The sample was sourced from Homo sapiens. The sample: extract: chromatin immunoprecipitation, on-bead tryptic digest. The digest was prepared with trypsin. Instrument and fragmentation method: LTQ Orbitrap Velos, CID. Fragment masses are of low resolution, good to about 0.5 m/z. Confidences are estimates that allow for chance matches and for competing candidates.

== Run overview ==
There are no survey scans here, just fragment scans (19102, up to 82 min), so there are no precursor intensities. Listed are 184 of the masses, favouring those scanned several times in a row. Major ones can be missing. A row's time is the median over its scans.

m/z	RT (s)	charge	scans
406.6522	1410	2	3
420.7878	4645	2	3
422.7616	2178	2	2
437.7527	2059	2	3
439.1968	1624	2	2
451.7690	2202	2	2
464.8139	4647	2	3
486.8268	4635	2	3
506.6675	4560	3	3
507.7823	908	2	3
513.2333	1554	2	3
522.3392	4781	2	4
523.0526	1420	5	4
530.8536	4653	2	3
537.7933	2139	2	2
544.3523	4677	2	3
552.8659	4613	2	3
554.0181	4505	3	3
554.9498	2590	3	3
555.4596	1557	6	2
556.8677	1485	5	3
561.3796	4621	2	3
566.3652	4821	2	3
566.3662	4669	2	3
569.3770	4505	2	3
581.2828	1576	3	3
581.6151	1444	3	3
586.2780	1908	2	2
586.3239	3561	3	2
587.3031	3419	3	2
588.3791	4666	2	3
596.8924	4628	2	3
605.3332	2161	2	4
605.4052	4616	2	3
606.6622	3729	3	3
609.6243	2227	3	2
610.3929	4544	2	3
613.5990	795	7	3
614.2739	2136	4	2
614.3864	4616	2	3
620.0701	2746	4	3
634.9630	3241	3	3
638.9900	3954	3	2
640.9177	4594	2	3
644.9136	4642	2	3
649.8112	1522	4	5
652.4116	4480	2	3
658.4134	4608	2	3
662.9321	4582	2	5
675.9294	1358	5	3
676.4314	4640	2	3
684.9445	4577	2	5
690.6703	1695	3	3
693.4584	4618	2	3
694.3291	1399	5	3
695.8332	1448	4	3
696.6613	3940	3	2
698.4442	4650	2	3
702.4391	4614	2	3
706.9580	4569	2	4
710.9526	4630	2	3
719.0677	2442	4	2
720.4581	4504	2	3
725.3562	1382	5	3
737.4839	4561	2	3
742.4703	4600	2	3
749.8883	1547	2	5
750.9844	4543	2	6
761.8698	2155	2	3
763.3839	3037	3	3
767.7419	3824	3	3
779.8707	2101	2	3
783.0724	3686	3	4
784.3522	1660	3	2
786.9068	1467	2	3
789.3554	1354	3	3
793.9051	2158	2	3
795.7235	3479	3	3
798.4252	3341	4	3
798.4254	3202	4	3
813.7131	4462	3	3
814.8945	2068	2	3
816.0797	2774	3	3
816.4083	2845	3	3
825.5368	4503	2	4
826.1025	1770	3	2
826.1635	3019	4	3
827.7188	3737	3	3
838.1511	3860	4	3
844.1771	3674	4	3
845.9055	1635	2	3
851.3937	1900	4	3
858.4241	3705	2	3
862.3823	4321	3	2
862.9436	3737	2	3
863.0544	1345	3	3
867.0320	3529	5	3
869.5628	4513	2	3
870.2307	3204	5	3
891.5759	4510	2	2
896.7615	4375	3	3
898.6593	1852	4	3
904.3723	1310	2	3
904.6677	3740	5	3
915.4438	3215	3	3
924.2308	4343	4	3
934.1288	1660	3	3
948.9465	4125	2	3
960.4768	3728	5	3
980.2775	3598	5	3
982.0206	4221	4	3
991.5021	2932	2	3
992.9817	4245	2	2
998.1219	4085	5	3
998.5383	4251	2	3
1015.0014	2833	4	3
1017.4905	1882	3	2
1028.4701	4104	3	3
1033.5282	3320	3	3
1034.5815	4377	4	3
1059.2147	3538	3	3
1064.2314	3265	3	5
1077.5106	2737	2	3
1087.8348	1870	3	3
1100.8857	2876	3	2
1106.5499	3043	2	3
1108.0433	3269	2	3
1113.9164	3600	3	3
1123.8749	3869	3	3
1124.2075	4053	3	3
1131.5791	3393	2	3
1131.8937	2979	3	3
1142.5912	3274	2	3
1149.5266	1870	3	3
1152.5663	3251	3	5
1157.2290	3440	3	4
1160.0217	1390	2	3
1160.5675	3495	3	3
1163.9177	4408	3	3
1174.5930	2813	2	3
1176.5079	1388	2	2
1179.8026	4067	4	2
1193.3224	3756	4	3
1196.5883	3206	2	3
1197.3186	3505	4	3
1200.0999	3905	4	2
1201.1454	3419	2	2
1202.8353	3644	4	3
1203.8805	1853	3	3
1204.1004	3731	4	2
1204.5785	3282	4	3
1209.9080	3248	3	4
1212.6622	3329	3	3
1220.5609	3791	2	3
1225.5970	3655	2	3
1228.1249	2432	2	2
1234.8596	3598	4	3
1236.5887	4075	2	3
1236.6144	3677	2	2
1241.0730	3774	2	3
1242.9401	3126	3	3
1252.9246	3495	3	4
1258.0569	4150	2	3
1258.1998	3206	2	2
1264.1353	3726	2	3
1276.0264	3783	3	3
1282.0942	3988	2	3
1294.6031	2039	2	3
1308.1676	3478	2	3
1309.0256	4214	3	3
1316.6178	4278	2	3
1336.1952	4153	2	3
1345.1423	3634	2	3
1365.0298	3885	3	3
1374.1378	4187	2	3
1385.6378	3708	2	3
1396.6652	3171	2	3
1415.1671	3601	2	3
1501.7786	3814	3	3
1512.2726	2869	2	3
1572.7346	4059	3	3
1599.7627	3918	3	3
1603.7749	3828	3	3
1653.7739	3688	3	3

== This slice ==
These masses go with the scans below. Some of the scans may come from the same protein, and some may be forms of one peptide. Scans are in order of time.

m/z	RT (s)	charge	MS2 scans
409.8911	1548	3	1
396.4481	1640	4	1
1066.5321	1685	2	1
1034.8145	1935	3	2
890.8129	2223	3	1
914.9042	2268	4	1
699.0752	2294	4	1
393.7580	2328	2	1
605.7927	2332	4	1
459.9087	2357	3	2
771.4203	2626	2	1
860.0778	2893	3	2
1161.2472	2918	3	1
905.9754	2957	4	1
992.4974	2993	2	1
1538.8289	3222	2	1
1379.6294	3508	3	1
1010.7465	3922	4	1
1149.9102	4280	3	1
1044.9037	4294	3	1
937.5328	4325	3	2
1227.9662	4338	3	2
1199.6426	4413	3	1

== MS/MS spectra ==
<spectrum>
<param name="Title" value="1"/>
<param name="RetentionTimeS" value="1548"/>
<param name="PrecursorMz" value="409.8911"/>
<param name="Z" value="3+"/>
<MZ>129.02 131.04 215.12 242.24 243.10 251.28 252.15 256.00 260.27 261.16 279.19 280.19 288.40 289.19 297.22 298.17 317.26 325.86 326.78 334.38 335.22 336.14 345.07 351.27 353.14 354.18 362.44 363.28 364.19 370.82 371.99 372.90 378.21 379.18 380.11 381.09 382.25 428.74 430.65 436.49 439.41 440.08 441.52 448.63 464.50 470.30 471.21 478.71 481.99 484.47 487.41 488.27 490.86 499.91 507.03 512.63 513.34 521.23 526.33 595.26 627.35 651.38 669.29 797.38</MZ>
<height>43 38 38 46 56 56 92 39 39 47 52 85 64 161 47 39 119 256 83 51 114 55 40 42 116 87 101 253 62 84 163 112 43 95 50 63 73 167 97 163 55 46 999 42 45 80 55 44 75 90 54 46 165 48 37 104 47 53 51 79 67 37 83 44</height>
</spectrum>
Peptide call: LFMEGFRSLK
Match confidence: fair, 75%
Close rivals: TKEELTEHIK [speculative, 10%]
The fragments do not clearly separate these candidates.
Annotated peaks for the leading candidate: [(260.27, "y2"), (325.86, "y5++"), (484.47, "y8++"), (261.16, "b2"), (521.23, "b4"), (363.28, "b6++"), (441.52, "b7++")]

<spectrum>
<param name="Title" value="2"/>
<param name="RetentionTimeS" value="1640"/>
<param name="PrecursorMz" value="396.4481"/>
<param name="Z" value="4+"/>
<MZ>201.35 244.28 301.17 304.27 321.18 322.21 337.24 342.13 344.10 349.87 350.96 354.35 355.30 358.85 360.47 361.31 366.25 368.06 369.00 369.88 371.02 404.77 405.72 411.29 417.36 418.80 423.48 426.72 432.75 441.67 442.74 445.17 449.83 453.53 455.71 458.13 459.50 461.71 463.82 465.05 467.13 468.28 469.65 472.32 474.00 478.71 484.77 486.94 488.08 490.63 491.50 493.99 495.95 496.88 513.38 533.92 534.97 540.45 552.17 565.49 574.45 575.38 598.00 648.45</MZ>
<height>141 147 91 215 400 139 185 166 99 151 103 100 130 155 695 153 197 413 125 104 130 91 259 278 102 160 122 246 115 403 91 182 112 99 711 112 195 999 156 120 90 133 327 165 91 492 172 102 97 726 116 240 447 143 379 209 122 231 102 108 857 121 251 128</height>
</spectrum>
Peptide call: EAATSTLGGLGFSSER
Match confidence: good, 90%
Close rivals: none found
Annotated peaks: [(304.27, "y2"), (426.72, "y8++"), (455.71, "y9++"), (366.25, "b8++")]

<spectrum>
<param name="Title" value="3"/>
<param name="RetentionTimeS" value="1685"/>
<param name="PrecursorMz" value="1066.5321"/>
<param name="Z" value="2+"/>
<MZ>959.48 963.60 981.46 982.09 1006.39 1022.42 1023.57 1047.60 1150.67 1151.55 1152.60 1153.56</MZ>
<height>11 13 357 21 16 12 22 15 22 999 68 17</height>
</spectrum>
Peptide call: LEQFRVAHEDPMYDIIR
Match confidence: tentative, 60%
Close rivals: none found
Annotated peaks: [(1151.55, "y9"), (981.46, "b8"), (1152.60, "y9 isotope")]

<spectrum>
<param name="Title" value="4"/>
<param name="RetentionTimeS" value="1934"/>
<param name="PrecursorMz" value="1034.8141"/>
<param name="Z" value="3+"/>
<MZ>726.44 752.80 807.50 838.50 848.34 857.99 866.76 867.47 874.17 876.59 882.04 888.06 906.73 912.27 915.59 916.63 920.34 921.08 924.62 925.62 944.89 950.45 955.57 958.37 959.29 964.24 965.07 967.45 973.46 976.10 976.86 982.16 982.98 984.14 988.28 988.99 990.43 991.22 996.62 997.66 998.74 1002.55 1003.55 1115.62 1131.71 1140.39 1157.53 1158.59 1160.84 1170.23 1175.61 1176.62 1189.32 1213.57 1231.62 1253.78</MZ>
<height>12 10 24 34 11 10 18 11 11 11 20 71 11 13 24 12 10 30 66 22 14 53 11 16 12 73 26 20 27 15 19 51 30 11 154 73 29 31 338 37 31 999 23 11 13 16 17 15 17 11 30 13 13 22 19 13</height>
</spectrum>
Peptide call: DLDRPESQS[+79.9663]PKRPPEDFETPSGERPR
Match confidence: tentative, 45%
Close rivals: DLDRPES[+79.9663]QSPKRPPEDFETPSGERPR [speculative, 15%]
These differ only in where the modification sits.
Annotated peaks for the leading candidate: [(1175.61, "y10"), (807.50, "y14++"), (996.62, "y25+++"), (915.59, "b16-H3PO4++"), (1002.55, "parent-H3PO4+++"), (1176.62, "y10 isotope")]

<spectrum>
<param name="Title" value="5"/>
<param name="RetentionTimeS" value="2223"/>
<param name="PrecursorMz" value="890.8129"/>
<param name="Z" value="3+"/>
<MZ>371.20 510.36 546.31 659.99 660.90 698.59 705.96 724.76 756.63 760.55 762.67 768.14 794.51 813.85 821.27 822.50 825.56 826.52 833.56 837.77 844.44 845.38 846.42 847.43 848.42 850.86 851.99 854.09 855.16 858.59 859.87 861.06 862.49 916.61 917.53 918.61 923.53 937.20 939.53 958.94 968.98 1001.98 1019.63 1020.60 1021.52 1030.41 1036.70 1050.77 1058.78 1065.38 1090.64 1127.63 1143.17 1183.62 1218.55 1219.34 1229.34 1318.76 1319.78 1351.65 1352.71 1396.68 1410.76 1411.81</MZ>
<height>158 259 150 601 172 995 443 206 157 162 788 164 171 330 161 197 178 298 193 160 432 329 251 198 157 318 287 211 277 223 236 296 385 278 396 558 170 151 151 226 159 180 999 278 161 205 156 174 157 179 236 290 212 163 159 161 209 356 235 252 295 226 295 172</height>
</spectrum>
Peptide call: IVAERPGTNSTGPAPMAPPRAPGPLSK isolated at M+1
Match confidence: good, 90%
Close rivals: none found
Annotated peaks: [(825.56, "y8"), (1019.63, "y10"), (510.36, "y10++"), (1090.64, "y11"), (1318.76, "y13"), (659.99, "y13++"), (1229.34, "y25++"), (1183.62, "b12"), (1351.65, "b14"), (724.76, "b15++"), (1036.70, "b21++"), (1218.55, "b25++"), (1020.60, "y10 isotope"), (1319.78, "y13 isotope")]

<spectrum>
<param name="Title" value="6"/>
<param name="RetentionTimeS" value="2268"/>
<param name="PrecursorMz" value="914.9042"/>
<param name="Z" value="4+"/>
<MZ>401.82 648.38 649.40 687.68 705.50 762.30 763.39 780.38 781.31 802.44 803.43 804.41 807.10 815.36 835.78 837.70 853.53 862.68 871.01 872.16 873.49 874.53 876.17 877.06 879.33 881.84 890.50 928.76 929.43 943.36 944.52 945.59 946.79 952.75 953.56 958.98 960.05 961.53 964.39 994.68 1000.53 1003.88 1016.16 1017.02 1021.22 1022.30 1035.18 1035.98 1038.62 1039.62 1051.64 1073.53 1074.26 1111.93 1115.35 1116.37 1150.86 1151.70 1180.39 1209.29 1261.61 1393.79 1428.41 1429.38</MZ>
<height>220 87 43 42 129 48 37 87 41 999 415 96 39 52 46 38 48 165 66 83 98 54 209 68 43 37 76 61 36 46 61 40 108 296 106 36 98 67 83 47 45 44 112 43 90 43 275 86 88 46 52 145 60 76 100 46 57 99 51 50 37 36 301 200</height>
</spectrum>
Peptide call: VGPADDGPAPSGEEEGEGGGEAGGKEPAADAAPGPSAAFR + a sodium ion in place of a proton (+21.982 Da) (site open)
Match confidence: tentative, 40%
Close rivals: none found
Annotated peaks: [(648.38, "y6"), (705.50, "y7"), (802.44, "y8"), (401.82, "y8++"), (873.49, "y9"), (944.52, "y10"), (807.10, "y17++"), (871.01, "y19++"), (1021.22, "y23++"), (960.05, "y31+++"), (1016.16, "y33+++"), (1035.18, "y34+++"), (1073.53, "y35+++"), (780.38, "b9"), (964.39, "b11"), (958.98, "b21++"), (1051.64, "b24++"), (1115.35, "b25++"), (1428.41, "b32++"), (762.30, "b9-H2O"), (1261.61, "b14-H2O"), (649.40, "y6 isotope"), (781.31, "b9 isotope"), (803.43, "y8 isotope"), (874.53, "y9 isotope"), (945.59, "y10 isotope")]

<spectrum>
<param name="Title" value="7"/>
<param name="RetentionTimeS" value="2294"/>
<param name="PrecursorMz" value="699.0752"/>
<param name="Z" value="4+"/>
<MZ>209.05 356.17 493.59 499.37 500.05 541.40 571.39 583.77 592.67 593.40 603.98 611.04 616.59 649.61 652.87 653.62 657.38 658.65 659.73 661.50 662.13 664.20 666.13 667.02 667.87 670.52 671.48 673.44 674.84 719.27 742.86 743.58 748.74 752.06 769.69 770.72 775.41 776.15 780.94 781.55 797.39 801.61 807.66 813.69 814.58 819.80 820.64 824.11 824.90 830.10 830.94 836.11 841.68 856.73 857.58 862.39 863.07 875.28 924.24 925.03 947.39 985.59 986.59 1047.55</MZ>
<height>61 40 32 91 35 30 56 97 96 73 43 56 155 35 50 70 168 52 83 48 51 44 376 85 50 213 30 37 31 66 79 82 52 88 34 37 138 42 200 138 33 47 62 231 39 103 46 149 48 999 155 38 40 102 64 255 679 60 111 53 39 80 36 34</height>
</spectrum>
Peptide call: AHFNAMFQPSS[+79.9663]PTRRPGFSPTSHR
Match confidence: fair, 75%
Close rivals: AHFNAMFQPS[+79.9663]SPTRRPGFSPTSHR [speculative, 15%]; AHFNAMFQPSSPTRRPGFS[+79.9663]PTSHR [speculative, 5%]
These differ only in where the modification sits.
Annotated peaks for the leading candidate: [(985.59, "y9"), (499.37, "y13+++"), (924.24, "y16++"), (616.59, "y16+++"), (752.06, "y19+++"), (813.69, "y21+++"), (209.05, "b2"), (356.17, "b3"), (541.40, "b5"), (947.39, "b8"), (830.10, "y22-H3PO4+++"), (986.59, "y9 isotope")]

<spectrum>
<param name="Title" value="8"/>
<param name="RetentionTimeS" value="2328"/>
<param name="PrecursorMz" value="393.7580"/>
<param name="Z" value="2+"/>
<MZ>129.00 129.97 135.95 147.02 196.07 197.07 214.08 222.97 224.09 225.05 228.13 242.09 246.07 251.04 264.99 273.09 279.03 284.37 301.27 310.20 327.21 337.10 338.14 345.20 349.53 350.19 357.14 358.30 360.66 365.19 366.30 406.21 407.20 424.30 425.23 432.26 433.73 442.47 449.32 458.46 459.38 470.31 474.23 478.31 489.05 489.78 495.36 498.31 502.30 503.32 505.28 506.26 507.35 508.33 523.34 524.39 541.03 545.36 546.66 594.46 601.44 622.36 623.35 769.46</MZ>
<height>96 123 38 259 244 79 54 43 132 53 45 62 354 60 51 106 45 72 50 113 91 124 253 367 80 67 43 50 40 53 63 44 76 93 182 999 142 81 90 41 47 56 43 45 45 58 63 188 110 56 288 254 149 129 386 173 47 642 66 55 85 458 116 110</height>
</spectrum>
Peptide call: QLLSVVK
Match confidence: firm, 99%
Close rivals: none found
Annotated peaks: [(147.02, "y1"), (246.07, "y2"), (345.20, "y3"), (432.26, "y4"), (545.36, "y5"), (273.09, "y5++"), (242.09, "b2"), (129.00, "y1-H2O"), (129.97, "y1-NH3"), (228.13, "y2-H2O"), (224.09, "b2-H2O"), (337.10, "b3-H2O"), (338.14, "b3-NH3"), (424.30, "b4-H2O"), (425.23, "b4-NH3"), (523.34, "b5-H2O"), (622.36, "b6-H2O"), (214.08, "a2"), (327.21, "a3 or y3-H2O"), (524.39, "b5-H2O isotope")]

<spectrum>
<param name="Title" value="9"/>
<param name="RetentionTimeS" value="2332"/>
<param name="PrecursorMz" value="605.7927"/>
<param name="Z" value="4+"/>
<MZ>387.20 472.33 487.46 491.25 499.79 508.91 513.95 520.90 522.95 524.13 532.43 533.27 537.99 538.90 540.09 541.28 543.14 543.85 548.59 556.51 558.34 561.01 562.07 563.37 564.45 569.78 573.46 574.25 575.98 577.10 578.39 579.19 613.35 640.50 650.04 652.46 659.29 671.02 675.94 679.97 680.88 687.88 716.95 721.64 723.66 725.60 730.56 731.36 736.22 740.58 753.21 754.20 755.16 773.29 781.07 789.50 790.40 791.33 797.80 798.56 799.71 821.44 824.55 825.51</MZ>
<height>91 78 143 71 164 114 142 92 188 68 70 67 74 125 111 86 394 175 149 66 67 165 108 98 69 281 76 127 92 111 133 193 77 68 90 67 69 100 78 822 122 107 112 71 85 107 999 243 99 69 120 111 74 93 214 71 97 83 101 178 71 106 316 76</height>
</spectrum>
Peptide call: GSAHLFC[+57.0215]STTC[+57.0215]LSSFSHKPAPK
Match confidence: good, 90%
Close rivals: none found
Annotated peaks: [(679.97, "y12++"), (730.56, "y13++"), (781.07, "y14++"), (824.55, "y15++"), (613.35, "b6"), (773.29, "b7"), (387.20, "b7++")]

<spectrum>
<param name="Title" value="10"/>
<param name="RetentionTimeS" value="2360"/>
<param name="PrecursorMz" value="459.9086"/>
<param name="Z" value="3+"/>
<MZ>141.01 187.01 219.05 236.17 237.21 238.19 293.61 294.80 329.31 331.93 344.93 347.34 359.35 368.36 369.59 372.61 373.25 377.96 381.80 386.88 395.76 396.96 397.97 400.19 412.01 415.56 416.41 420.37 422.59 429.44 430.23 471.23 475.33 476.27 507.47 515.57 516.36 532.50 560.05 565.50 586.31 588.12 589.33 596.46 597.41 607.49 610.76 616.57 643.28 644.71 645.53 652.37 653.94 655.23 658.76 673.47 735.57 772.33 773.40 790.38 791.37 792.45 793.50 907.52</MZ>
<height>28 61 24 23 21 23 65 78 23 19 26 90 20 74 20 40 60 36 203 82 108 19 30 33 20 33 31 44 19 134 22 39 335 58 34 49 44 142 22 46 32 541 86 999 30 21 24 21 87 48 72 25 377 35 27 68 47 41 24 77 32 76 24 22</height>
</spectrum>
Peptide call: YSTFSGFLVFPL
Match confidence: tentative, 50%
Close rivals: none found
Annotated peaks: [(475.33, "y4"), (735.57, "y6"), (792.45, "y7"), (586.31, "b5"), (643.28, "b6"), (790.38, "b7"), (395.76, "b7++"), (772.33, "b7-H2O"), (386.88, "b7-H2O++"), (476.27, "y4 isotope"), (773.40, "b7-H2O isotope"), (791.37, "b7 isotope"), (793.50, "y7 isotope")]

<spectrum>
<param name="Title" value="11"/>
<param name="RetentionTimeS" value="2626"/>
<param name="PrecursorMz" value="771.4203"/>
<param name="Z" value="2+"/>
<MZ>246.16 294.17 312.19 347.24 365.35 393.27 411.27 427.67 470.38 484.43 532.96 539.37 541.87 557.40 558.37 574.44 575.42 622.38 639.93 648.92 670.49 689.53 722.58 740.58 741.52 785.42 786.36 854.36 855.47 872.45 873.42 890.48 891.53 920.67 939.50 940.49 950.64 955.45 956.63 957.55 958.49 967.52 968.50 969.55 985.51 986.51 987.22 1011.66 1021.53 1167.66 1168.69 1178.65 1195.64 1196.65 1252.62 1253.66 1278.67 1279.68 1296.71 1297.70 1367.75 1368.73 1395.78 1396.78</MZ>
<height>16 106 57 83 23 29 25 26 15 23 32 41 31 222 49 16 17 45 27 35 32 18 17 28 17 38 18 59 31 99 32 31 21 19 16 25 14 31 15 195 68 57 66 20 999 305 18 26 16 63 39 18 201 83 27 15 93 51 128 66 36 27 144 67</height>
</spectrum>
Peptide call: RSTYNYSLPITVK
Match confidence: firm, 99%
Close rivals: none found
Annotated peaks: [(347.24, "y3"), (557.40, "y5"), (670.49, "y6"), (622.38, "b5"), (785.42, "b6"), (872.45, "b7"), (985.51, "b8"), (1195.64, "b10"), (1296.71, "b11"), (1395.78, "b12"), (539.37, "y5-H2O"), (740.58, "y7-NH3"), (854.36, "b7-H2O"), (967.52, "b8-H2O"), (968.50, "b8-NH3"), (1178.65, "b10-NH3"), (1278.67, "b11-H2O"), (957.55, "a8"), (1167.66, "a10"), (558.37, "y5 isotope"), (741.52, "y7-NH3 isotope"), (786.36, "b6 isotope"), (873.42, "b7 isotope"), (969.55, "b8-NH3 isotope"), (986.51, "b8 isotope"), (1196.65, "b10 isotope"), (1297.70, "b11 isotope"), (1396.78, "b12 isotope")]

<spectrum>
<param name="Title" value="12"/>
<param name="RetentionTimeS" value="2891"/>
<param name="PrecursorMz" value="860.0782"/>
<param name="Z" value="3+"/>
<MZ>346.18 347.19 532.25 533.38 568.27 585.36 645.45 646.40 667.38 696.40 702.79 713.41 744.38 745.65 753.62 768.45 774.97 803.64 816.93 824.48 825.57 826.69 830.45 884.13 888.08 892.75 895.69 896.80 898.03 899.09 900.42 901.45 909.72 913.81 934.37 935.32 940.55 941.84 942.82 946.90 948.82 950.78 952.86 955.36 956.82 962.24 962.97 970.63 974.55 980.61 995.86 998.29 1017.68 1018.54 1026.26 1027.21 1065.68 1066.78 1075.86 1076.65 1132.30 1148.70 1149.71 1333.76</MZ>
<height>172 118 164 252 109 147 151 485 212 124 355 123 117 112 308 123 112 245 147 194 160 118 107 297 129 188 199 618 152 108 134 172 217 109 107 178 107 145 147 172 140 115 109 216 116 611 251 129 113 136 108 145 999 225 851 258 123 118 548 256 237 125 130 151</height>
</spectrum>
Peptide call: ENALVQMADGNQAQLAMSHLN[+0.9840]GHK
Match confidence: tentative, 45%
Close rivals: ENALVQMADGN[+0.9840]QAQLAMSHLNGHK [speculative, 15%]; ENALVQMADGNQAQ[+0.9840]LAMSHLNGHK [speculative, 10%]; ENALVQMADGNQ[+0.9840]AQLAMSHLNGHK [speculative, 5%]
These differ only in where the modification sits.
Annotated peaks for the leading candidate: [(896.80, "y17++"), (962.24, "y18++"), (1026.26, "y19++"), (1075.86, "y20++"), (1017.68, "y19-H2O++"), (768.45, "b7-H2O"), (955.36, "b9-NH3")]

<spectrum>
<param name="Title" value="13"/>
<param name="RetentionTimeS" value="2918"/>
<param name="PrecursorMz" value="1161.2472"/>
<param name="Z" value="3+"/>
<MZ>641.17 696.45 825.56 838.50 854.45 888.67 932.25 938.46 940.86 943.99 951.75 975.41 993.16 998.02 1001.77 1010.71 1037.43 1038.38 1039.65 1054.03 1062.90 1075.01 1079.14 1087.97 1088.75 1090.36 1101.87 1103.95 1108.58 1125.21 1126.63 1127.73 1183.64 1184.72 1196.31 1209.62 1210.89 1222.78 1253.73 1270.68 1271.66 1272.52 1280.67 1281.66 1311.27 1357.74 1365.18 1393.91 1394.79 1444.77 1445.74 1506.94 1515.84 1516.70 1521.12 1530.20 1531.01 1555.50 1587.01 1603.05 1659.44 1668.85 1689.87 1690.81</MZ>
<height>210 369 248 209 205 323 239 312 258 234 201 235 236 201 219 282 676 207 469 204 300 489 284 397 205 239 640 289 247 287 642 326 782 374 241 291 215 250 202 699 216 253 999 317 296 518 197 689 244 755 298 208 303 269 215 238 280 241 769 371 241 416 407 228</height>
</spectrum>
Peptide call: ATPSRPGEAAVTAAPASASVSSASSSGSTLEC[+57.0215]ILYK
Match confidence: firm, 99%
Close rivals: none found
Annotated peaks: [(696.45, "y5"), (825.56, "y6"), (1039.65, "y8"), (1126.63, "y9"), (1183.64, "y10"), (1270.68, "y11"), (1357.74, "y12"), (1444.77, "y13"), (1515.84, "y14"), (1689.87, "y16"), (1101.87, "y22++"), (1103.95, "y34+++"), (1209.62, "b13"), (1280.67, "b14"), (641.17, "b14++"), (940.86, "b21++"), (1062.90, "b24++"), (1393.91, "b31++"), (1530.20, "b33++"), (1587.01, "b34++"), (1108.58, "y9-H2O"), (1253.73, "y11-NH3"), (838.50, "b19-H2O++"), (1010.71, "b23-H2O++"), (1659.44, "b35-H2O++"), (1272.52, "b29++ or y26++"), (1127.73, "y9 isotope"), (1184.72, "y10 isotope"), (1271.66, "y11 isotope"), (1281.66, "b14 isotope"), (1445.74, "y13 isotope"), (1516.70, "y14 isotope"), (1690.81, "y16 isotope")]

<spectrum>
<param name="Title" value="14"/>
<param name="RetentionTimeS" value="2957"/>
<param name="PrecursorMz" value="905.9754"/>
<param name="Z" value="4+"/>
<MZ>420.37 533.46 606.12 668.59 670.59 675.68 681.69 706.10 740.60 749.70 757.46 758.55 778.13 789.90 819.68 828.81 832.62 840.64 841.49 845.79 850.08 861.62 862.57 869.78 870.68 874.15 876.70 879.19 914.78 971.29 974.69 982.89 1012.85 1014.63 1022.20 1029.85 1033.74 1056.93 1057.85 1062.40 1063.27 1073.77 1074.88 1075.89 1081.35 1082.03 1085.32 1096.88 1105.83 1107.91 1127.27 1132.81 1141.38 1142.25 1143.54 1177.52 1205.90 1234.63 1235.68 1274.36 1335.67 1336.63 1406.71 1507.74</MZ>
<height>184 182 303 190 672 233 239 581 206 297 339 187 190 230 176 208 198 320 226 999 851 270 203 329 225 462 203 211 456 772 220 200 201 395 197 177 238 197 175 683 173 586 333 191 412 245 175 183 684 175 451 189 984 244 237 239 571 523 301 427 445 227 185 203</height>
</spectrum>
Peptide call: KLHGLQAILVHEASGTTAITATATGYQESHLSSAR isolated at M+1
Match confidence: tentative, 55%
Close rivals: KLHGLQ[+0.9840]AILVHEASGTTAITATATGYQESHLSSAR [speculative, 5%]
The extra dalton could be deamidation or an isotope peak.
Annotated peaks for the leading candidate: [(420.37, "y4"), (533.46, "y5"), (757.46, "y7"), (1014.63, "y9"), (1177.52, "y10"), (1234.63, "y11"), (1335.67, "y12"), (668.59, "y12++"), (1406.71, "y13"), (1507.74, "y14"), (789.90, "y15++"), (840.64, "y16++"), (1033.74, "y20++"), (1105.83, "y22++"), (1141.38, "y23++"), (1205.90, "y24++"), (1274.36, "y25++"), (850.08, "y25+++"), (1081.35, "y32+++"), (1127.27, "y33+++"), (861.62, "b8"), (974.69, "b9"), (1073.77, "b10"), (606.12, "b11++"), (706.10, "b13++"), (749.70, "b14++"), (778.13, "b15++"), (828.81, "b16++"), (879.19, "b17++"), (914.78, "b18++"), (971.29, "b19++"), (681.69, "b20+++"), (1107.91, "b22++"), (869.78, "b26+++"), (1012.85, "b20-H2O++"), (670.59, "b12++ or y6"), (1062.40, "y21++ or y31+++"), (1096.88, "b32+++ or y22-H2O++"), (1143.54, "b23++ or b34-H2O+++"), (758.55, "y7 isotope"), (1074.88, "b10 isotope"), (1235.68, "y11 isotope"), (1336.63, "y12 isotope")]

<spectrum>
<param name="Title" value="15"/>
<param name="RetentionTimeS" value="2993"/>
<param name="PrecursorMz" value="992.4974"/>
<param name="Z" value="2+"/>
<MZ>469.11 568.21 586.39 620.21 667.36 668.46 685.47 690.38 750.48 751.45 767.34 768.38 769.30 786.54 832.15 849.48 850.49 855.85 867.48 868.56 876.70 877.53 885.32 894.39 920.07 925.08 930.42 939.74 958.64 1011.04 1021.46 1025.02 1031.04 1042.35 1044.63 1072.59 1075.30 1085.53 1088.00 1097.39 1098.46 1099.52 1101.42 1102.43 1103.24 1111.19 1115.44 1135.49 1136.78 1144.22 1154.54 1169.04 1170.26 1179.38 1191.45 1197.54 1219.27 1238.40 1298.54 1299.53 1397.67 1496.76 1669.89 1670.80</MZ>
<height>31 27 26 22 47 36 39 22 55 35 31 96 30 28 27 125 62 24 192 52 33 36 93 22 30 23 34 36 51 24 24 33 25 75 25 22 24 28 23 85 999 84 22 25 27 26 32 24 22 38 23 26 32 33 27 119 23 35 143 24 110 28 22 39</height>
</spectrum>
Peptide call: TRPAC[+57.0215]QDWTVPLPASAGR isolated at M+1
Match confidence: speculative, 30%
Close rivals: EADGGGVGRGKDISTITGHR[+0.9840] [speculative, 5%]
The fragments do not clearly separate these candidates.
Annotated peaks for the leading candidate: [(768.38, "y8"), (867.48, "y9"), (1154.54, "y11"), (1397.67, "y13"), (586.39, "b5"), (750.48, "y8-H2O"), (849.48, "y9-H2O"), (568.21, "b5-H2O"), (1098.46, "b9-H2O"), (1197.54, "b10-H2O"), (769.30, "y8 isotope"), (868.56, "y9 isotope")]

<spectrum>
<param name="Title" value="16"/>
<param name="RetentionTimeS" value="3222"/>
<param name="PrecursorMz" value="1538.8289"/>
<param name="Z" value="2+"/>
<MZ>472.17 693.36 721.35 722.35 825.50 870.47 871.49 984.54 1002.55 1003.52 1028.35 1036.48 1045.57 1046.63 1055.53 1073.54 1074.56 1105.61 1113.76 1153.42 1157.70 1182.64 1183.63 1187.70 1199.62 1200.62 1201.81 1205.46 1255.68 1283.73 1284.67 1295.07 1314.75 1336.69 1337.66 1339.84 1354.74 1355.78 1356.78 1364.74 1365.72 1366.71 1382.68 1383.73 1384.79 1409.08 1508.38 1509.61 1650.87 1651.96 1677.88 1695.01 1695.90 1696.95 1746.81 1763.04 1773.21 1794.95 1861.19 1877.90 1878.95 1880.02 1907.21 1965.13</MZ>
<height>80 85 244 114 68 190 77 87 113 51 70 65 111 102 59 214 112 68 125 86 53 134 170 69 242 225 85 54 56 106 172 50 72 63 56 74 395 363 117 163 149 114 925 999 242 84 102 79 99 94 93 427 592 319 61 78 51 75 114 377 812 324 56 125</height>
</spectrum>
Peptide call: RPQQPNPPSAPLVPGLLDQSNPLSTPMPK
Match confidence: good, 90%
Close rivals: none found
Annotated peaks: [(472.17, "y4"), (870.47, "y8"), (1199.62, "y11"), (1314.75, "y12"), (1695.01, "y16"), (1907.21, "y18"), (1284.67, "y25++"), (721.35, "b6"), (1002.55, "b9"), (1073.54, "b10"), (1283.73, "b12"), (1382.68, "b13"), (825.50, "b16++"), (1763.04, "b17"), (1877.90, "b18"), (1182.64, "y11-NH3"), (1677.88, "y16-NH3"), (1055.53, "b10-H2O"), (1364.74, "b13-H2O"), (693.36, "a6"), (1045.57, "a10"), (1255.68, "a12"), (1354.74, "a13"), (984.54, "y9 or b9-H2O"), (722.35, "b6 isotope"), (871.49, "y8 isotope"), (1003.52, "b9 isotope"), (1074.56, "b10 isotope"), (1200.62, "y11 isotope"), (1383.73, "b13 isotope")]

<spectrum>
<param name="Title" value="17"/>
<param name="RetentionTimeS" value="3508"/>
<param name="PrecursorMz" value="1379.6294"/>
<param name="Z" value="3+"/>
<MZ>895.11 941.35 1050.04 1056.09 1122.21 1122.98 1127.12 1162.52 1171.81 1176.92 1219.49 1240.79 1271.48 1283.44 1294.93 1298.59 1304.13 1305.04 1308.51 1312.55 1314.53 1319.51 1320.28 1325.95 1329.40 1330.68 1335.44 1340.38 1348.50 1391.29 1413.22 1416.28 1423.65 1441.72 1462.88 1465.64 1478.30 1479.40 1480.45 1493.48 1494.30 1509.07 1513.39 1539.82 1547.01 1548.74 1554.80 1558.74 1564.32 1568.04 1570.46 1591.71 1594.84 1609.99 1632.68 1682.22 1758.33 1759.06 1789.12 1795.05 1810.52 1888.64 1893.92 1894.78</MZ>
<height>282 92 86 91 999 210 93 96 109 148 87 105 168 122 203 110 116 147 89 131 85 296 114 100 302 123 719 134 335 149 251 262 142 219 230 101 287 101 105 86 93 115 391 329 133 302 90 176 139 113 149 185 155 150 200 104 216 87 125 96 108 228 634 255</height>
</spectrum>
Peptide call: LGLGIDEDEVAAEEPN[+0.9840]AAVPDEIPPLEGDEDASRMEEVD
Match confidence: speculative, 25%
Close rivals: LGLGIDEDEVAAEEPNAAVPDEIPPLEGDEDASR[+0.9840]MEEVD [speculative, 20%]
These differ only in where the modification sits.
Annotated peaks for the leading candidate: [(1594.84, "y14"), (895.11, "y16++"), (1122.21, "y20++"), (1171.81, "y21++"), (1348.50, "y25++"), (1513.39, "y28++"), (1548.74, "y29++"), (1312.55, "b13"), (1441.72, "b14"), (1758.33, "b34++"), (1888.64, "b36++"), (1539.82, "y29-H2O++"), (1423.65, "b14-H2O"), (1162.52, "y10-H2O or y21-H2O++")]

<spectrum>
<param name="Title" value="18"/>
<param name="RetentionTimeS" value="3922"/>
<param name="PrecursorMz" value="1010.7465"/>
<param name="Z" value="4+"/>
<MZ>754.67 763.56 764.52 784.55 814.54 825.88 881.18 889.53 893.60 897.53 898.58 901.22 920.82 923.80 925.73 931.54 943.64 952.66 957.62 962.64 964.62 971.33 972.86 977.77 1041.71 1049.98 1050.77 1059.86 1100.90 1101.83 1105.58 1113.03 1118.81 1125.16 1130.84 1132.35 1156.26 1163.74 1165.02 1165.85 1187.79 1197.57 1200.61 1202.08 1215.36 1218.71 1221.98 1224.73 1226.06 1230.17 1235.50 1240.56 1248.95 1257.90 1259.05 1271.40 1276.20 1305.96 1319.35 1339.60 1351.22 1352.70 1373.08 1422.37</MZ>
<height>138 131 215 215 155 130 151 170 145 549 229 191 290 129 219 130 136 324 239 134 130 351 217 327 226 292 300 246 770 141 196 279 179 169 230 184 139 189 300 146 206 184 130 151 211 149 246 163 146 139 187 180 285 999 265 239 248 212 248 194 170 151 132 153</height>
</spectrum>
Peptide call: VNPSQTHNNLYAWGQ[+0.9840]ETGAPILTDDVSLQVFMDHLK
Match confidence: speculative, 30%
Close rivals: VNPSQTHNNLYAWGQETGAPILTDDVSLQVFMDHLK isolated at M+1 [speculative, 30%]; VNPSQTHNNLYAWGQETGAPILTDDVSLQ[+0.9840]VFMDHLK [speculative, 15%]
Annotated peaks for the leading candidate: [(889.53, "y7"), (1049.98, "y19++"), (1100.90, "y20++"), (1165.02, "y21++"), (1257.90, "y23++"), (1351.22, "y24++"), (1105.58, "b10"), (1339.60, "b12"), (763.56, "b13++"), (971.33, "b17++")]

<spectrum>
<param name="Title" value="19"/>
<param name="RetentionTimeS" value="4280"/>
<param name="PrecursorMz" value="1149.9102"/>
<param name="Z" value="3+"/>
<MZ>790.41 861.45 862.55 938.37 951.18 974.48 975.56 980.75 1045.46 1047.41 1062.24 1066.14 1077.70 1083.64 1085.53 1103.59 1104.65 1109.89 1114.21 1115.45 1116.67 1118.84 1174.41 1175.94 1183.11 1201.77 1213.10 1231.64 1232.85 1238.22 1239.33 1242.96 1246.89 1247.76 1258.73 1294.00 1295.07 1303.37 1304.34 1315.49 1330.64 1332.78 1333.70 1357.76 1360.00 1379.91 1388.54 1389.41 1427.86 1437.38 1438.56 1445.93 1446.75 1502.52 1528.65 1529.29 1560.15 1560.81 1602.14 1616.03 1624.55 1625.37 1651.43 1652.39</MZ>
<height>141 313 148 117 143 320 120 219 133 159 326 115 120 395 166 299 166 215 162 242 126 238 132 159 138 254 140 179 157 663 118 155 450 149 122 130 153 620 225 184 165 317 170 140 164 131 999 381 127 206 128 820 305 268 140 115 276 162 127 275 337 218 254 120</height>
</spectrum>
Peptide call: TVEDLDGLIQQIYRDQDLTQEIAMEHFVK
Match confidence: firm, 99%
Close rivals: none found
Annotated peaks: [(790.41, "y6"), (861.45, "y7"), (974.48, "y8"), (1103.59, "y9"), (1231.64, "y10"), (1332.78, "y11"), (1560.81, "y13"), (980.75, "y16++"), (1062.24, "y17++"), (1118.84, "y18++"), (1246.89, "y20++"), (1303.37, "y21++"), (1360.00, "y22++"), (1388.54, "y23++"), (1502.52, "y25++"), (1560.15, "y26++"), (1624.55, "y27++"), (1083.64, "y27+++"), (1528.65, "b26++"), (1602.14, "b27++"), (1651.43, "b28++"), (1085.53, "y9-H2O"), (1445.93, "y24++ or y12"), (862.55, "y7 isotope"), (975.56, "y8 isotope"), (1104.65, "y9 isotope"), (1333.70, "y11 isotope")]

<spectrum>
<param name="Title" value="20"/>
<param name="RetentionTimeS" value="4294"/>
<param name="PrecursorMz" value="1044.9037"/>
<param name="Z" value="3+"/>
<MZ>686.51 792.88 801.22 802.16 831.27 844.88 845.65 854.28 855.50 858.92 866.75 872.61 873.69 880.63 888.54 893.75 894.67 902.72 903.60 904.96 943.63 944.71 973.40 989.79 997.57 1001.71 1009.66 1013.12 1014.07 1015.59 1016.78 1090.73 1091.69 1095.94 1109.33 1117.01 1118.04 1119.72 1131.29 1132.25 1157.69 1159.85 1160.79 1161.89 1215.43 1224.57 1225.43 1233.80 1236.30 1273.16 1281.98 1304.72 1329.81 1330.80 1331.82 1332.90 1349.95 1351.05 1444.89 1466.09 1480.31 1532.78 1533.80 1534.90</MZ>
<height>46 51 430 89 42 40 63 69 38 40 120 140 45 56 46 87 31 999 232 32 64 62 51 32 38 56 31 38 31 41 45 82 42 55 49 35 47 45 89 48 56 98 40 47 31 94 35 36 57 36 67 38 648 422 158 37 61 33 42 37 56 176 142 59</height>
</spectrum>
Peptide call: ISTLRDETGAIFIDRDPAAFAPILNFLR
Match confidence: firm, 99%
Close rivals: none found
Annotated peaks: [(872.61, "y7"), (943.63, "y8"), (1090.73, "y9"), (1329.81, "y12"), (1444.89, "y13"), (801.22, "y14++"), (1109.33, "y20++"), (1159.85, "y21++"), (1224.57, "y22++"), (686.51, "b6"), (1157.69, "b11"), (1304.72, "b12"), (1532.78, "b14"), (902.72, "b16++"), (1131.29, "b21++"), (1236.30, "b23++"), (1349.95, "b25++"), (893.75, "b16-H2O++"), (873.69, "y7 isotope"), (1091.69, "y9 isotope"), (1330.80, "y12 isotope"), (1533.80, "b14 isotope")]

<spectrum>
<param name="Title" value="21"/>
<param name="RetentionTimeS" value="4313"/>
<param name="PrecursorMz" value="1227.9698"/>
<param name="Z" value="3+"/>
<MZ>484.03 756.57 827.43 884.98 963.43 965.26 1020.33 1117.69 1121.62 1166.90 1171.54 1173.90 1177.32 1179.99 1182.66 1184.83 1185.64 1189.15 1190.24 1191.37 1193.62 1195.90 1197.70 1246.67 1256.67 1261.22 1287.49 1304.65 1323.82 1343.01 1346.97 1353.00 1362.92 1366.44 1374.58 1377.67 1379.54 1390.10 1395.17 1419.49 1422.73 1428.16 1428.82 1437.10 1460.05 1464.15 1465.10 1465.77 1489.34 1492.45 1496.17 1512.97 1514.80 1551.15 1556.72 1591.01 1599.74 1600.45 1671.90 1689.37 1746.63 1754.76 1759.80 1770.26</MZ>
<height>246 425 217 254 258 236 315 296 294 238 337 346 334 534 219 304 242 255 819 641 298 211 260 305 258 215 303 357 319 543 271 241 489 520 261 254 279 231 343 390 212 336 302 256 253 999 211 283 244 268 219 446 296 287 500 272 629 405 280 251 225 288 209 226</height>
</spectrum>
Peptide call: AQAALQAVN[+0.9840]SVQSGNLALAASAAAVDAGMAMAGQSPVLR
Match confidence: speculative, 35%
Close rivals: AQAALQAVNSVQ[+0.9840]SGNLALAASAAAVDAGMAMAGQSPVLR [speculative, 10%]; AQAALQAVNSVQSGN[+0.9840]LALAASAAAVDAGMAMAGQSPVLR [speculative, 5%]
These differ only in where the modification sits.
Annotated peaks for the leading candidate: [(756.57, "y7"), (827.43, "y8"), (1121.62, "y24++"), (1514.80, "y32++"), (1182.66, "b12"), (1197.70, "b26++"), (1362.92, "b30++"), (1428.16, "b31++"), (1464.15, "b32++"), (1492.45, "b33++"), (1599.74, "b35++"), (1754.76, "b38++"), (1422.73, "b15-H2O"), (1419.49, "b31-H2O++"), (1591.01, "b35-H2O++"), (1556.72, "b34++ or y16-NH3")]

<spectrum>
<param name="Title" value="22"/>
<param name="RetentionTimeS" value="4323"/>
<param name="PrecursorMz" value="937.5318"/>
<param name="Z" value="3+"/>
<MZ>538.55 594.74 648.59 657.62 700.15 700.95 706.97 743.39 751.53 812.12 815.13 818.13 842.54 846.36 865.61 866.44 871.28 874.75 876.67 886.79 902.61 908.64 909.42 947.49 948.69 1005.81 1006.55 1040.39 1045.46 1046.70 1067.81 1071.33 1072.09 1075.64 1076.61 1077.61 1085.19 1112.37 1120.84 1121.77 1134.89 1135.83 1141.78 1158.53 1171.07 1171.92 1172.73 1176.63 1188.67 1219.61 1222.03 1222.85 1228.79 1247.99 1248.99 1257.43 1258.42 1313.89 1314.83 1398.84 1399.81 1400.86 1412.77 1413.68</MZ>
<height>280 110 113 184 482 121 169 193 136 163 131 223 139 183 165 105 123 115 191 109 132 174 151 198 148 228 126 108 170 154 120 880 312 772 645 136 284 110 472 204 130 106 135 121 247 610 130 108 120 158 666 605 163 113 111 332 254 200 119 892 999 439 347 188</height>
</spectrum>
Peptide call: SPLATTVMDFIHVPILPLNHALLAAR
Match confidence: firm, 99%
Close rivals: none found
Annotated peaks: [(751.53, "y7"), (865.61, "y8"), (1075.64, "y10"), (538.55, "y10++"), (1188.67, "y11"), (1398.84, "y13"), (700.15, "y13++"), (818.13, "y15++"), (874.75, "y16++"), (1005.81, "y18++"), (1071.33, "y19++"), (1120.84, "y20++"), (1171.07, "y21++"), (1222.03, "y22++"), (815.13, "y22+++"), (1257.43, "y23++"), (1176.63, "b11"), (657.62, "b12++"), (1412.77, "b13"), (706.97, "b13++"), (812.12, "b15++"), (1134.89, "b21++"), (1247.99, "b23++"), (1045.46, "b10-H2O"), (1158.53, "b11-H2O"), (866.44, "y8 isotope"), (1076.61, "y10 isotope"), (1413.68, "b13 isotope")]

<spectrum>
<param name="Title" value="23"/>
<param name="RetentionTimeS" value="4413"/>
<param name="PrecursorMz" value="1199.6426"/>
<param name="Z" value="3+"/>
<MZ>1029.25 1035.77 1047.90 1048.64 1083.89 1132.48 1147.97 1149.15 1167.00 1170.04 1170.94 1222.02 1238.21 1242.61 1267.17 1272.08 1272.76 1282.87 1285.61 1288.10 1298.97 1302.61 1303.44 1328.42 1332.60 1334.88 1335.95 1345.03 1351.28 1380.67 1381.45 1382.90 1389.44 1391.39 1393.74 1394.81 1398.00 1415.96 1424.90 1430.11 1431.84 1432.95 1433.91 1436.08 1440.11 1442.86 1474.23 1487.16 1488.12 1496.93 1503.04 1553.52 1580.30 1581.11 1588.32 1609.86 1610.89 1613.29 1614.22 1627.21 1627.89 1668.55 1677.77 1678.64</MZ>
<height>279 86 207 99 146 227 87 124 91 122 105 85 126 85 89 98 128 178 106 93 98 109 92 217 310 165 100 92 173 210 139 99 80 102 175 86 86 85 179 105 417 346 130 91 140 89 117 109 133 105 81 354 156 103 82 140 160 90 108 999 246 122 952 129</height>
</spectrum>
Peptide call: NPILWNVADVVIKFPEEEAPSTVLSQN[+0.9840]LFTPK
Match confidence: tentative, 40%
Close rivals: NPILWNVADVVIKFPEEEAPSTVLSQ[+0.9840]NLFTPK [speculative, 20%]
These differ only in where the modification sits.
Annotated peaks for the leading candidate: [(1048.64, "y9"), (1238.21, "y22++"), (1288.10, "y23++"), (1334.88, "b12"), (1609.86, "b14"), (1047.90, "b18++"), (1496.93, "b27++"), (1553.52, "b28++"), (1627.21, "b29++"), (1677.77, "b30++"), (1610.89, "b14 isotope")]

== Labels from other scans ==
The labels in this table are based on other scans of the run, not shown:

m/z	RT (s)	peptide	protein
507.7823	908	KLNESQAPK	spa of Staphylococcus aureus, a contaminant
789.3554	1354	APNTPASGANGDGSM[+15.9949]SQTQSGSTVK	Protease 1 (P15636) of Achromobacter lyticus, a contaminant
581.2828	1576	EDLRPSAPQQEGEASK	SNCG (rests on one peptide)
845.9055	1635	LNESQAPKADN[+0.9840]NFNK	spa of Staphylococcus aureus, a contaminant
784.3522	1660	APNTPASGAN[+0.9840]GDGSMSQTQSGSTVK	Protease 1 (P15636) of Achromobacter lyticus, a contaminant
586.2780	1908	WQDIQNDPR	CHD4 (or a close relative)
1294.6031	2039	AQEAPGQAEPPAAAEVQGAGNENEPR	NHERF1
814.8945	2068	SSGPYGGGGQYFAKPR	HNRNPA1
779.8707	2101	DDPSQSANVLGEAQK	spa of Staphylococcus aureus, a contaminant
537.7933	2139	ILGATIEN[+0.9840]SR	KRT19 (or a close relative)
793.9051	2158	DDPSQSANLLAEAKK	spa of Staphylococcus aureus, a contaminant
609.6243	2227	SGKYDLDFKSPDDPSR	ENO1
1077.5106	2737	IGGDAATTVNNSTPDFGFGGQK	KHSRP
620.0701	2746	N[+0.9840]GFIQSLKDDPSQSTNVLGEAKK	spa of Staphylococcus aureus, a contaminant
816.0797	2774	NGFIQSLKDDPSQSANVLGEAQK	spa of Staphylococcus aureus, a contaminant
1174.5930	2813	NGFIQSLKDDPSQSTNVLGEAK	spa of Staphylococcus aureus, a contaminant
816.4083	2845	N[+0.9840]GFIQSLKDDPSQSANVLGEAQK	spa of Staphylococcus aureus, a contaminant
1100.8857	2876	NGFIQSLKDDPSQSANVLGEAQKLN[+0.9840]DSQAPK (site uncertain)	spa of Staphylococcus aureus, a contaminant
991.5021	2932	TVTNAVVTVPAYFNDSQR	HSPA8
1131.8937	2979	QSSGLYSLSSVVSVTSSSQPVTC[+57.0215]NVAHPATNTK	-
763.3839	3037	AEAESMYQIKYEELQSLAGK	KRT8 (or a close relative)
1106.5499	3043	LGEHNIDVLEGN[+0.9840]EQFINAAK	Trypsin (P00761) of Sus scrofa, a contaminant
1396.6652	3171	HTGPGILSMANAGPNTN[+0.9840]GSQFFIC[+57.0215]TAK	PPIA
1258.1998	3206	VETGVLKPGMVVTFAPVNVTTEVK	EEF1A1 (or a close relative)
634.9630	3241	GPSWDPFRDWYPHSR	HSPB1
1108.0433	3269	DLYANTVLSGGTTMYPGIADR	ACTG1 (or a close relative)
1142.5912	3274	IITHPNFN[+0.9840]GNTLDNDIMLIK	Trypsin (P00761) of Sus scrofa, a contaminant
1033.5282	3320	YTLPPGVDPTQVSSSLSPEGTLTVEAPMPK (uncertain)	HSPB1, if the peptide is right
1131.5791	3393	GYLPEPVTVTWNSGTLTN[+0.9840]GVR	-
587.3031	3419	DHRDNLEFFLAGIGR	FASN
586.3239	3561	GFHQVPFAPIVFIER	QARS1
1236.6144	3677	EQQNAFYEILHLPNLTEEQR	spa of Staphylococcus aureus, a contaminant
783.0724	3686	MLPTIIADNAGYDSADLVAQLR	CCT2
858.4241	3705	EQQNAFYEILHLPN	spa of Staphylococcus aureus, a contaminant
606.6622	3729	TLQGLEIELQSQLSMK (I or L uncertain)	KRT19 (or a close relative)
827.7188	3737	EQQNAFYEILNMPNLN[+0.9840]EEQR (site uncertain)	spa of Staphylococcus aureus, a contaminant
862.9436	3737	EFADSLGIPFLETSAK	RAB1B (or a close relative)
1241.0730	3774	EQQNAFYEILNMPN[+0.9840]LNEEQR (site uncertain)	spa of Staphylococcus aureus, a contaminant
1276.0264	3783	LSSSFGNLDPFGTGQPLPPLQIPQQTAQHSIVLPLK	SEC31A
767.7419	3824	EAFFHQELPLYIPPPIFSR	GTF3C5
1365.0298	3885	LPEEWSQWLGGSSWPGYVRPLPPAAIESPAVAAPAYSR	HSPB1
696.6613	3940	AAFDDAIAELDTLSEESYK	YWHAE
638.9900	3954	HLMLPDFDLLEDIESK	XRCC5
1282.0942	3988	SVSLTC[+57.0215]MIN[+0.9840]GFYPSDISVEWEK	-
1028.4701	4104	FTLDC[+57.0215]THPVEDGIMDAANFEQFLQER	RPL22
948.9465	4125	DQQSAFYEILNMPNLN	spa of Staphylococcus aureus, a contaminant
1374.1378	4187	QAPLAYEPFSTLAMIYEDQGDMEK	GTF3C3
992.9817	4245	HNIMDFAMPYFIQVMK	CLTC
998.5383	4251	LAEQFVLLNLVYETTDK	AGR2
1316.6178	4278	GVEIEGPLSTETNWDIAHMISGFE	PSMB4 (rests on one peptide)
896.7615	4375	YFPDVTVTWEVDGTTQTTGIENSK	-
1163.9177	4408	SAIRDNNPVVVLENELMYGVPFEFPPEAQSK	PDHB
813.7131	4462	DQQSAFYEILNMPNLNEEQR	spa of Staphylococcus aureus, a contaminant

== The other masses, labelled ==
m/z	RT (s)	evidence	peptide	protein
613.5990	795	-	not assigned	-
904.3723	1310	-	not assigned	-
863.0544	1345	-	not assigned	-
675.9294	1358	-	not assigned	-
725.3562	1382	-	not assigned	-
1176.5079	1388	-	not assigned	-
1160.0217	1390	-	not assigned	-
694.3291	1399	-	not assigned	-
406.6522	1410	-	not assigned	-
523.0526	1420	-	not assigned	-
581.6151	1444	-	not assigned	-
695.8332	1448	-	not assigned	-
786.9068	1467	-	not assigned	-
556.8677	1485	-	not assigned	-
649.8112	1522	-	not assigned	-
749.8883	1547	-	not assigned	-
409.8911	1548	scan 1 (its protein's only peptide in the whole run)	LFMEGFRSLK (uncertain)	LIN28B, if the peptide is right (rests on one peptide)
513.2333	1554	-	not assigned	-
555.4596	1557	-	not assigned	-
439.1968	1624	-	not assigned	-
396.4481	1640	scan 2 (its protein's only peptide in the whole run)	EAATSTLGGLGFSSER	BCOR (rests on one peptide)
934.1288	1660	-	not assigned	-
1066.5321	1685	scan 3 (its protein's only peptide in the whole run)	LEQFRVAHEDPMYDIIR (uncertain)	RP9, if the peptide is right (rests on one peptide)
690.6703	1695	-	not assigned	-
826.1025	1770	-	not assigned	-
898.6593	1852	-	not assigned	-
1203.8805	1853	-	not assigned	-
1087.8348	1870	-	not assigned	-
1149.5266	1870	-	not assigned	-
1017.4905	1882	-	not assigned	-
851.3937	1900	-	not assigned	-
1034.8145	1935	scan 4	DLDRPESQS[+79.9663]PKRPPEDFETPSGERPR (only a guess)	GTF3C2, if the peptide is right
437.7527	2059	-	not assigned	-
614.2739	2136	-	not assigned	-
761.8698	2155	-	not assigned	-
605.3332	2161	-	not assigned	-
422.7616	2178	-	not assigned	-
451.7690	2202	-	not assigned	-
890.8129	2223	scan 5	IVAERPGTNSTGPAPMAPPRAPGPLSK isolated at M+1	TRIM28
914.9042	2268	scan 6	VGPADDGPAPSGEEEGEGGGEAGGKEPAADAAPGPSAAFR with a sodium ion in place of a proton (+21.982 Da) (unlocalised) (only a guess)	GTF3C4, if the peptide is right
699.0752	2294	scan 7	AHFNAMFQPSS[+79.9663]PTRRPGFSPTSHR (site uncertain)	GTF3C2
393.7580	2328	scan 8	QLLSVVK	PGR
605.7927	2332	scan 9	GSAHLFC[+57.0215]STTC[+57.0215]LSSFSHKPAPK	ZMYM2
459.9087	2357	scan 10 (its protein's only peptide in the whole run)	YSTFSGFLVFPL (uncertain)	CBLN1 (or a close relative), if the peptide is right (rests on one peptide)
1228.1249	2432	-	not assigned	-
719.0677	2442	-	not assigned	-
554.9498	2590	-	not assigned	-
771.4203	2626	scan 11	RSTYNYSLPITVK	GTF3C5
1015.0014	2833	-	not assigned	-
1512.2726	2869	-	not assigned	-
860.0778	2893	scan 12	ENALVQMADGNQAQLAMSHLN[+0.9840]GHK (only a guess)	PTBP1, if the peptide is right
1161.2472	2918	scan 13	ATPSRPGEAAVTAAPASASVSSASSSGSTLEC[+57.0215]ILYK	PGR
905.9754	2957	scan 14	KLHGLQAILVHEASGTTAITATATGYQESHLSSAR isolated at M+1 (uncertain)	NUP210, if the peptide is right
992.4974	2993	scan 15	TRPAC[+57.0215]QDWTVPLPASAGR isolated at M+1 (only a guess)	-
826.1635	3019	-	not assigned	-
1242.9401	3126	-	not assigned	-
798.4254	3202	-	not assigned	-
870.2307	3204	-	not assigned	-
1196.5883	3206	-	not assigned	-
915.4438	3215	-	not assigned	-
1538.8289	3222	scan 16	RPQQPNPPSAPLVPGLLDQSNPLSTPMPK	GTF3C2
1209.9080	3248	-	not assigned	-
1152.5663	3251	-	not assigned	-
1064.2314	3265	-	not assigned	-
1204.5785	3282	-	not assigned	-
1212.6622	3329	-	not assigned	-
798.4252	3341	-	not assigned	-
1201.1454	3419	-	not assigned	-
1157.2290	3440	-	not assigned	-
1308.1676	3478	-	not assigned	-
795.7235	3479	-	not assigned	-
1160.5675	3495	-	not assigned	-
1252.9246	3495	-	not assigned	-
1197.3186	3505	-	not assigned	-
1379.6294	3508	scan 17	LGLGIDEDEVAAEEPN[+0.9840]AAVPDEIPPLEGDEDASRMEEVD (only a guess)	HSP90AB1, if the peptide is right
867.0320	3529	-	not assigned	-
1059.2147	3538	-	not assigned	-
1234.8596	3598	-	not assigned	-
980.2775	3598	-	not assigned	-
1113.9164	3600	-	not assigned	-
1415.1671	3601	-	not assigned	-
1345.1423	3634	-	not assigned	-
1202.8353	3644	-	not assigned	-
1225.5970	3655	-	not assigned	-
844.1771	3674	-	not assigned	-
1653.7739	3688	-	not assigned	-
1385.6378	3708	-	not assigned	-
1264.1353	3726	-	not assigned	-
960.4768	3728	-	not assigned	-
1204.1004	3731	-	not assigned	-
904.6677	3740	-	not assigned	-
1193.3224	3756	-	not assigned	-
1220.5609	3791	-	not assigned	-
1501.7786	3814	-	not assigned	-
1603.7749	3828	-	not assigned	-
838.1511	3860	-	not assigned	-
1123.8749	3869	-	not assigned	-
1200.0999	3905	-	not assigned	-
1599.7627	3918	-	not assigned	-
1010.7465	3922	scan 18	VNPSQTHNNLYAWGQ[+0.9840]ETGAPILTDDVSLQVFMDHLK (only a guess)	SEC23B, if the peptide is right
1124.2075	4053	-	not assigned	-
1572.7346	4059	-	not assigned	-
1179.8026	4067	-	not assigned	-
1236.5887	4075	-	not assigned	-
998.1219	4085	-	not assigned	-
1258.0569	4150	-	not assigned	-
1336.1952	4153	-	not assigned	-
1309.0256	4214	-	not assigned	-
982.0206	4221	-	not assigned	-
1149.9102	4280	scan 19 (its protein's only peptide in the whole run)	TVEDLDGLIQQIYRDQDLTQEIAMEHFVK	AKAP8L (rests on one peptide)
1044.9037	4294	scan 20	ISTLRDETGAIFIDRDPAAFAPILNFLR	KCTD3
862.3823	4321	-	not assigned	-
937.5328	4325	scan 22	SPLATTVMDFIHVPILPLNHALLAAR	PGR
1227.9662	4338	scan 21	AQAALQAVN[+0.9840]SVQSGNLALAASAAAVDAGMAMAGQSPVLR (only a guess)	PTBP1, if the peptide is right
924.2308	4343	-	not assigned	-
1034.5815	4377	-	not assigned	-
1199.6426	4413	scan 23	NPILWNVADVVIKFPEEEAPSTVLSQN[+0.9840]LFTPK (only a guess)	RPN2, if the peptide is right
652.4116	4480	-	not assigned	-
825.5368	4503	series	probably a PEG-type polymer or detergent, in a series 44.026 Da apart in neutral mass	-
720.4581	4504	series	probably a PEG-type polymer or detergent, in a series 44.026 Da apart in neutral mass	-
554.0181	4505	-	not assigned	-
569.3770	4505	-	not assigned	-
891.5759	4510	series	probably a PEG-type polymer or detergent, in a series 44.026 Da apart in neutral mass	-
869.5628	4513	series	probably a PEG-type polymer or detergent, in a series 44.026 Da apart in neutral mass	-
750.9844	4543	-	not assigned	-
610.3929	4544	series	probably a PEG-type polymer or detergent, in a series 44.026 Da apart in neutral mass	-
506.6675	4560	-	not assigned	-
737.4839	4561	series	probably a PEG-type polymer or detergent, in a series 44.026 Da apart in neutral mass	-
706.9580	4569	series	probably a PEG-type polymer or detergent, in a series 44.026 Da apart in neutral mass	-
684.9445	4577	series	probably a PEG-type polymer or detergent, in a series 44.026 Da apart in neutral mass	-
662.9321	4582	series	probably a PEG-type polymer or detergent, in a series 44.026 Da apart in neutral mass	-
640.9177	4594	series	probably a PEG-type polymer or detergent, in a series 44.026 Da apart in neutral mass	-
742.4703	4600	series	probably a PEG-type polymer or detergent, in a series 44.026 Da apart in neutral mass	-
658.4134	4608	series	probably a PEG-type polymer or detergent, in a series 44.026 Da apart in neutral mass	-
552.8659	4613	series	probably a PEG-type polymer or detergent, in a series 44.026 Da apart in neutral mass	-
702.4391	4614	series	probably a PEG-type polymer or detergent, in a series 44.026 Da apart in neutral mass	-
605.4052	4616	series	probably a PEG-type polymer or detergent, in a series 44.026 Da apart in neutral mass	-
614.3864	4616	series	probably a PEG-type polymer or detergent, in a series 44.026 Da apart in neutral mass	-
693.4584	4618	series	probably a PEG-type polymer or detergent, in a series 44.026 Da apart in neutral mass	-
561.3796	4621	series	probably a PEG-type polymer or detergent, in a series 44.026 Da apart in neutral mass	-
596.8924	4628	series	probably a PEG-type polymer or detergent, in a series 44.026 Da apart in neutral mass	-
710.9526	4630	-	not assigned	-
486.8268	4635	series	probably a PEG-type polymer or detergent, in a series 44.026 Da apart in neutral mass	-
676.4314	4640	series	probably a PEG-type polymer or detergent, in a series 44.026 Da apart in neutral mass	-
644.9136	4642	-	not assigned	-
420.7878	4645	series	probably a PEG-type polymer or detergent, in a series 44.026 Da apart in neutral mass	-
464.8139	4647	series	probably a PEG-type polymer or detergent, in a series 44.026 Da apart in neutral mass	-
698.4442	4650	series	probably a PEG-type polymer or detergent, in a series 44.026 Da apart in neutral mass	-
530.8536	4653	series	probably a PEG-type polymer or detergent, in a series 44.026 Da apart in neutral mass	-
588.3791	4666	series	probably a PEG-type polymer or detergent, in a series 44.026 Da apart in neutral mass	-
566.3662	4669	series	probably a PEG-type polymer or detergent, in a series 44.026 Da apart in neutral mass	-
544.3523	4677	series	probably a PEG-type polymer or detergent, in a series 44.026 Da apart in neutral mass	-
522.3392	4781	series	probably a PEG-type polymer or detergent, in a series 44.026 Da apart in neutral mass	-
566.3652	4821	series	probably a PEG-type polymer or detergent, in a series 44.026 Da apart in neutral mass	-

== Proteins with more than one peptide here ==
- Scans 7 and 16: 2 peptides of General transcription factor 3C polypeptide 2 (GTF3C2, Q8WUA4). These scans cover residues 113-141 and 883-906 of its 911 residues. Scan 4 may belong here too.
- Scans 8, 13 and 22: 3 peptides of Progesterone receptor (PGR, P06401). These scans cover residues 294-319, 429-464 and 725-731 of its 933 residues.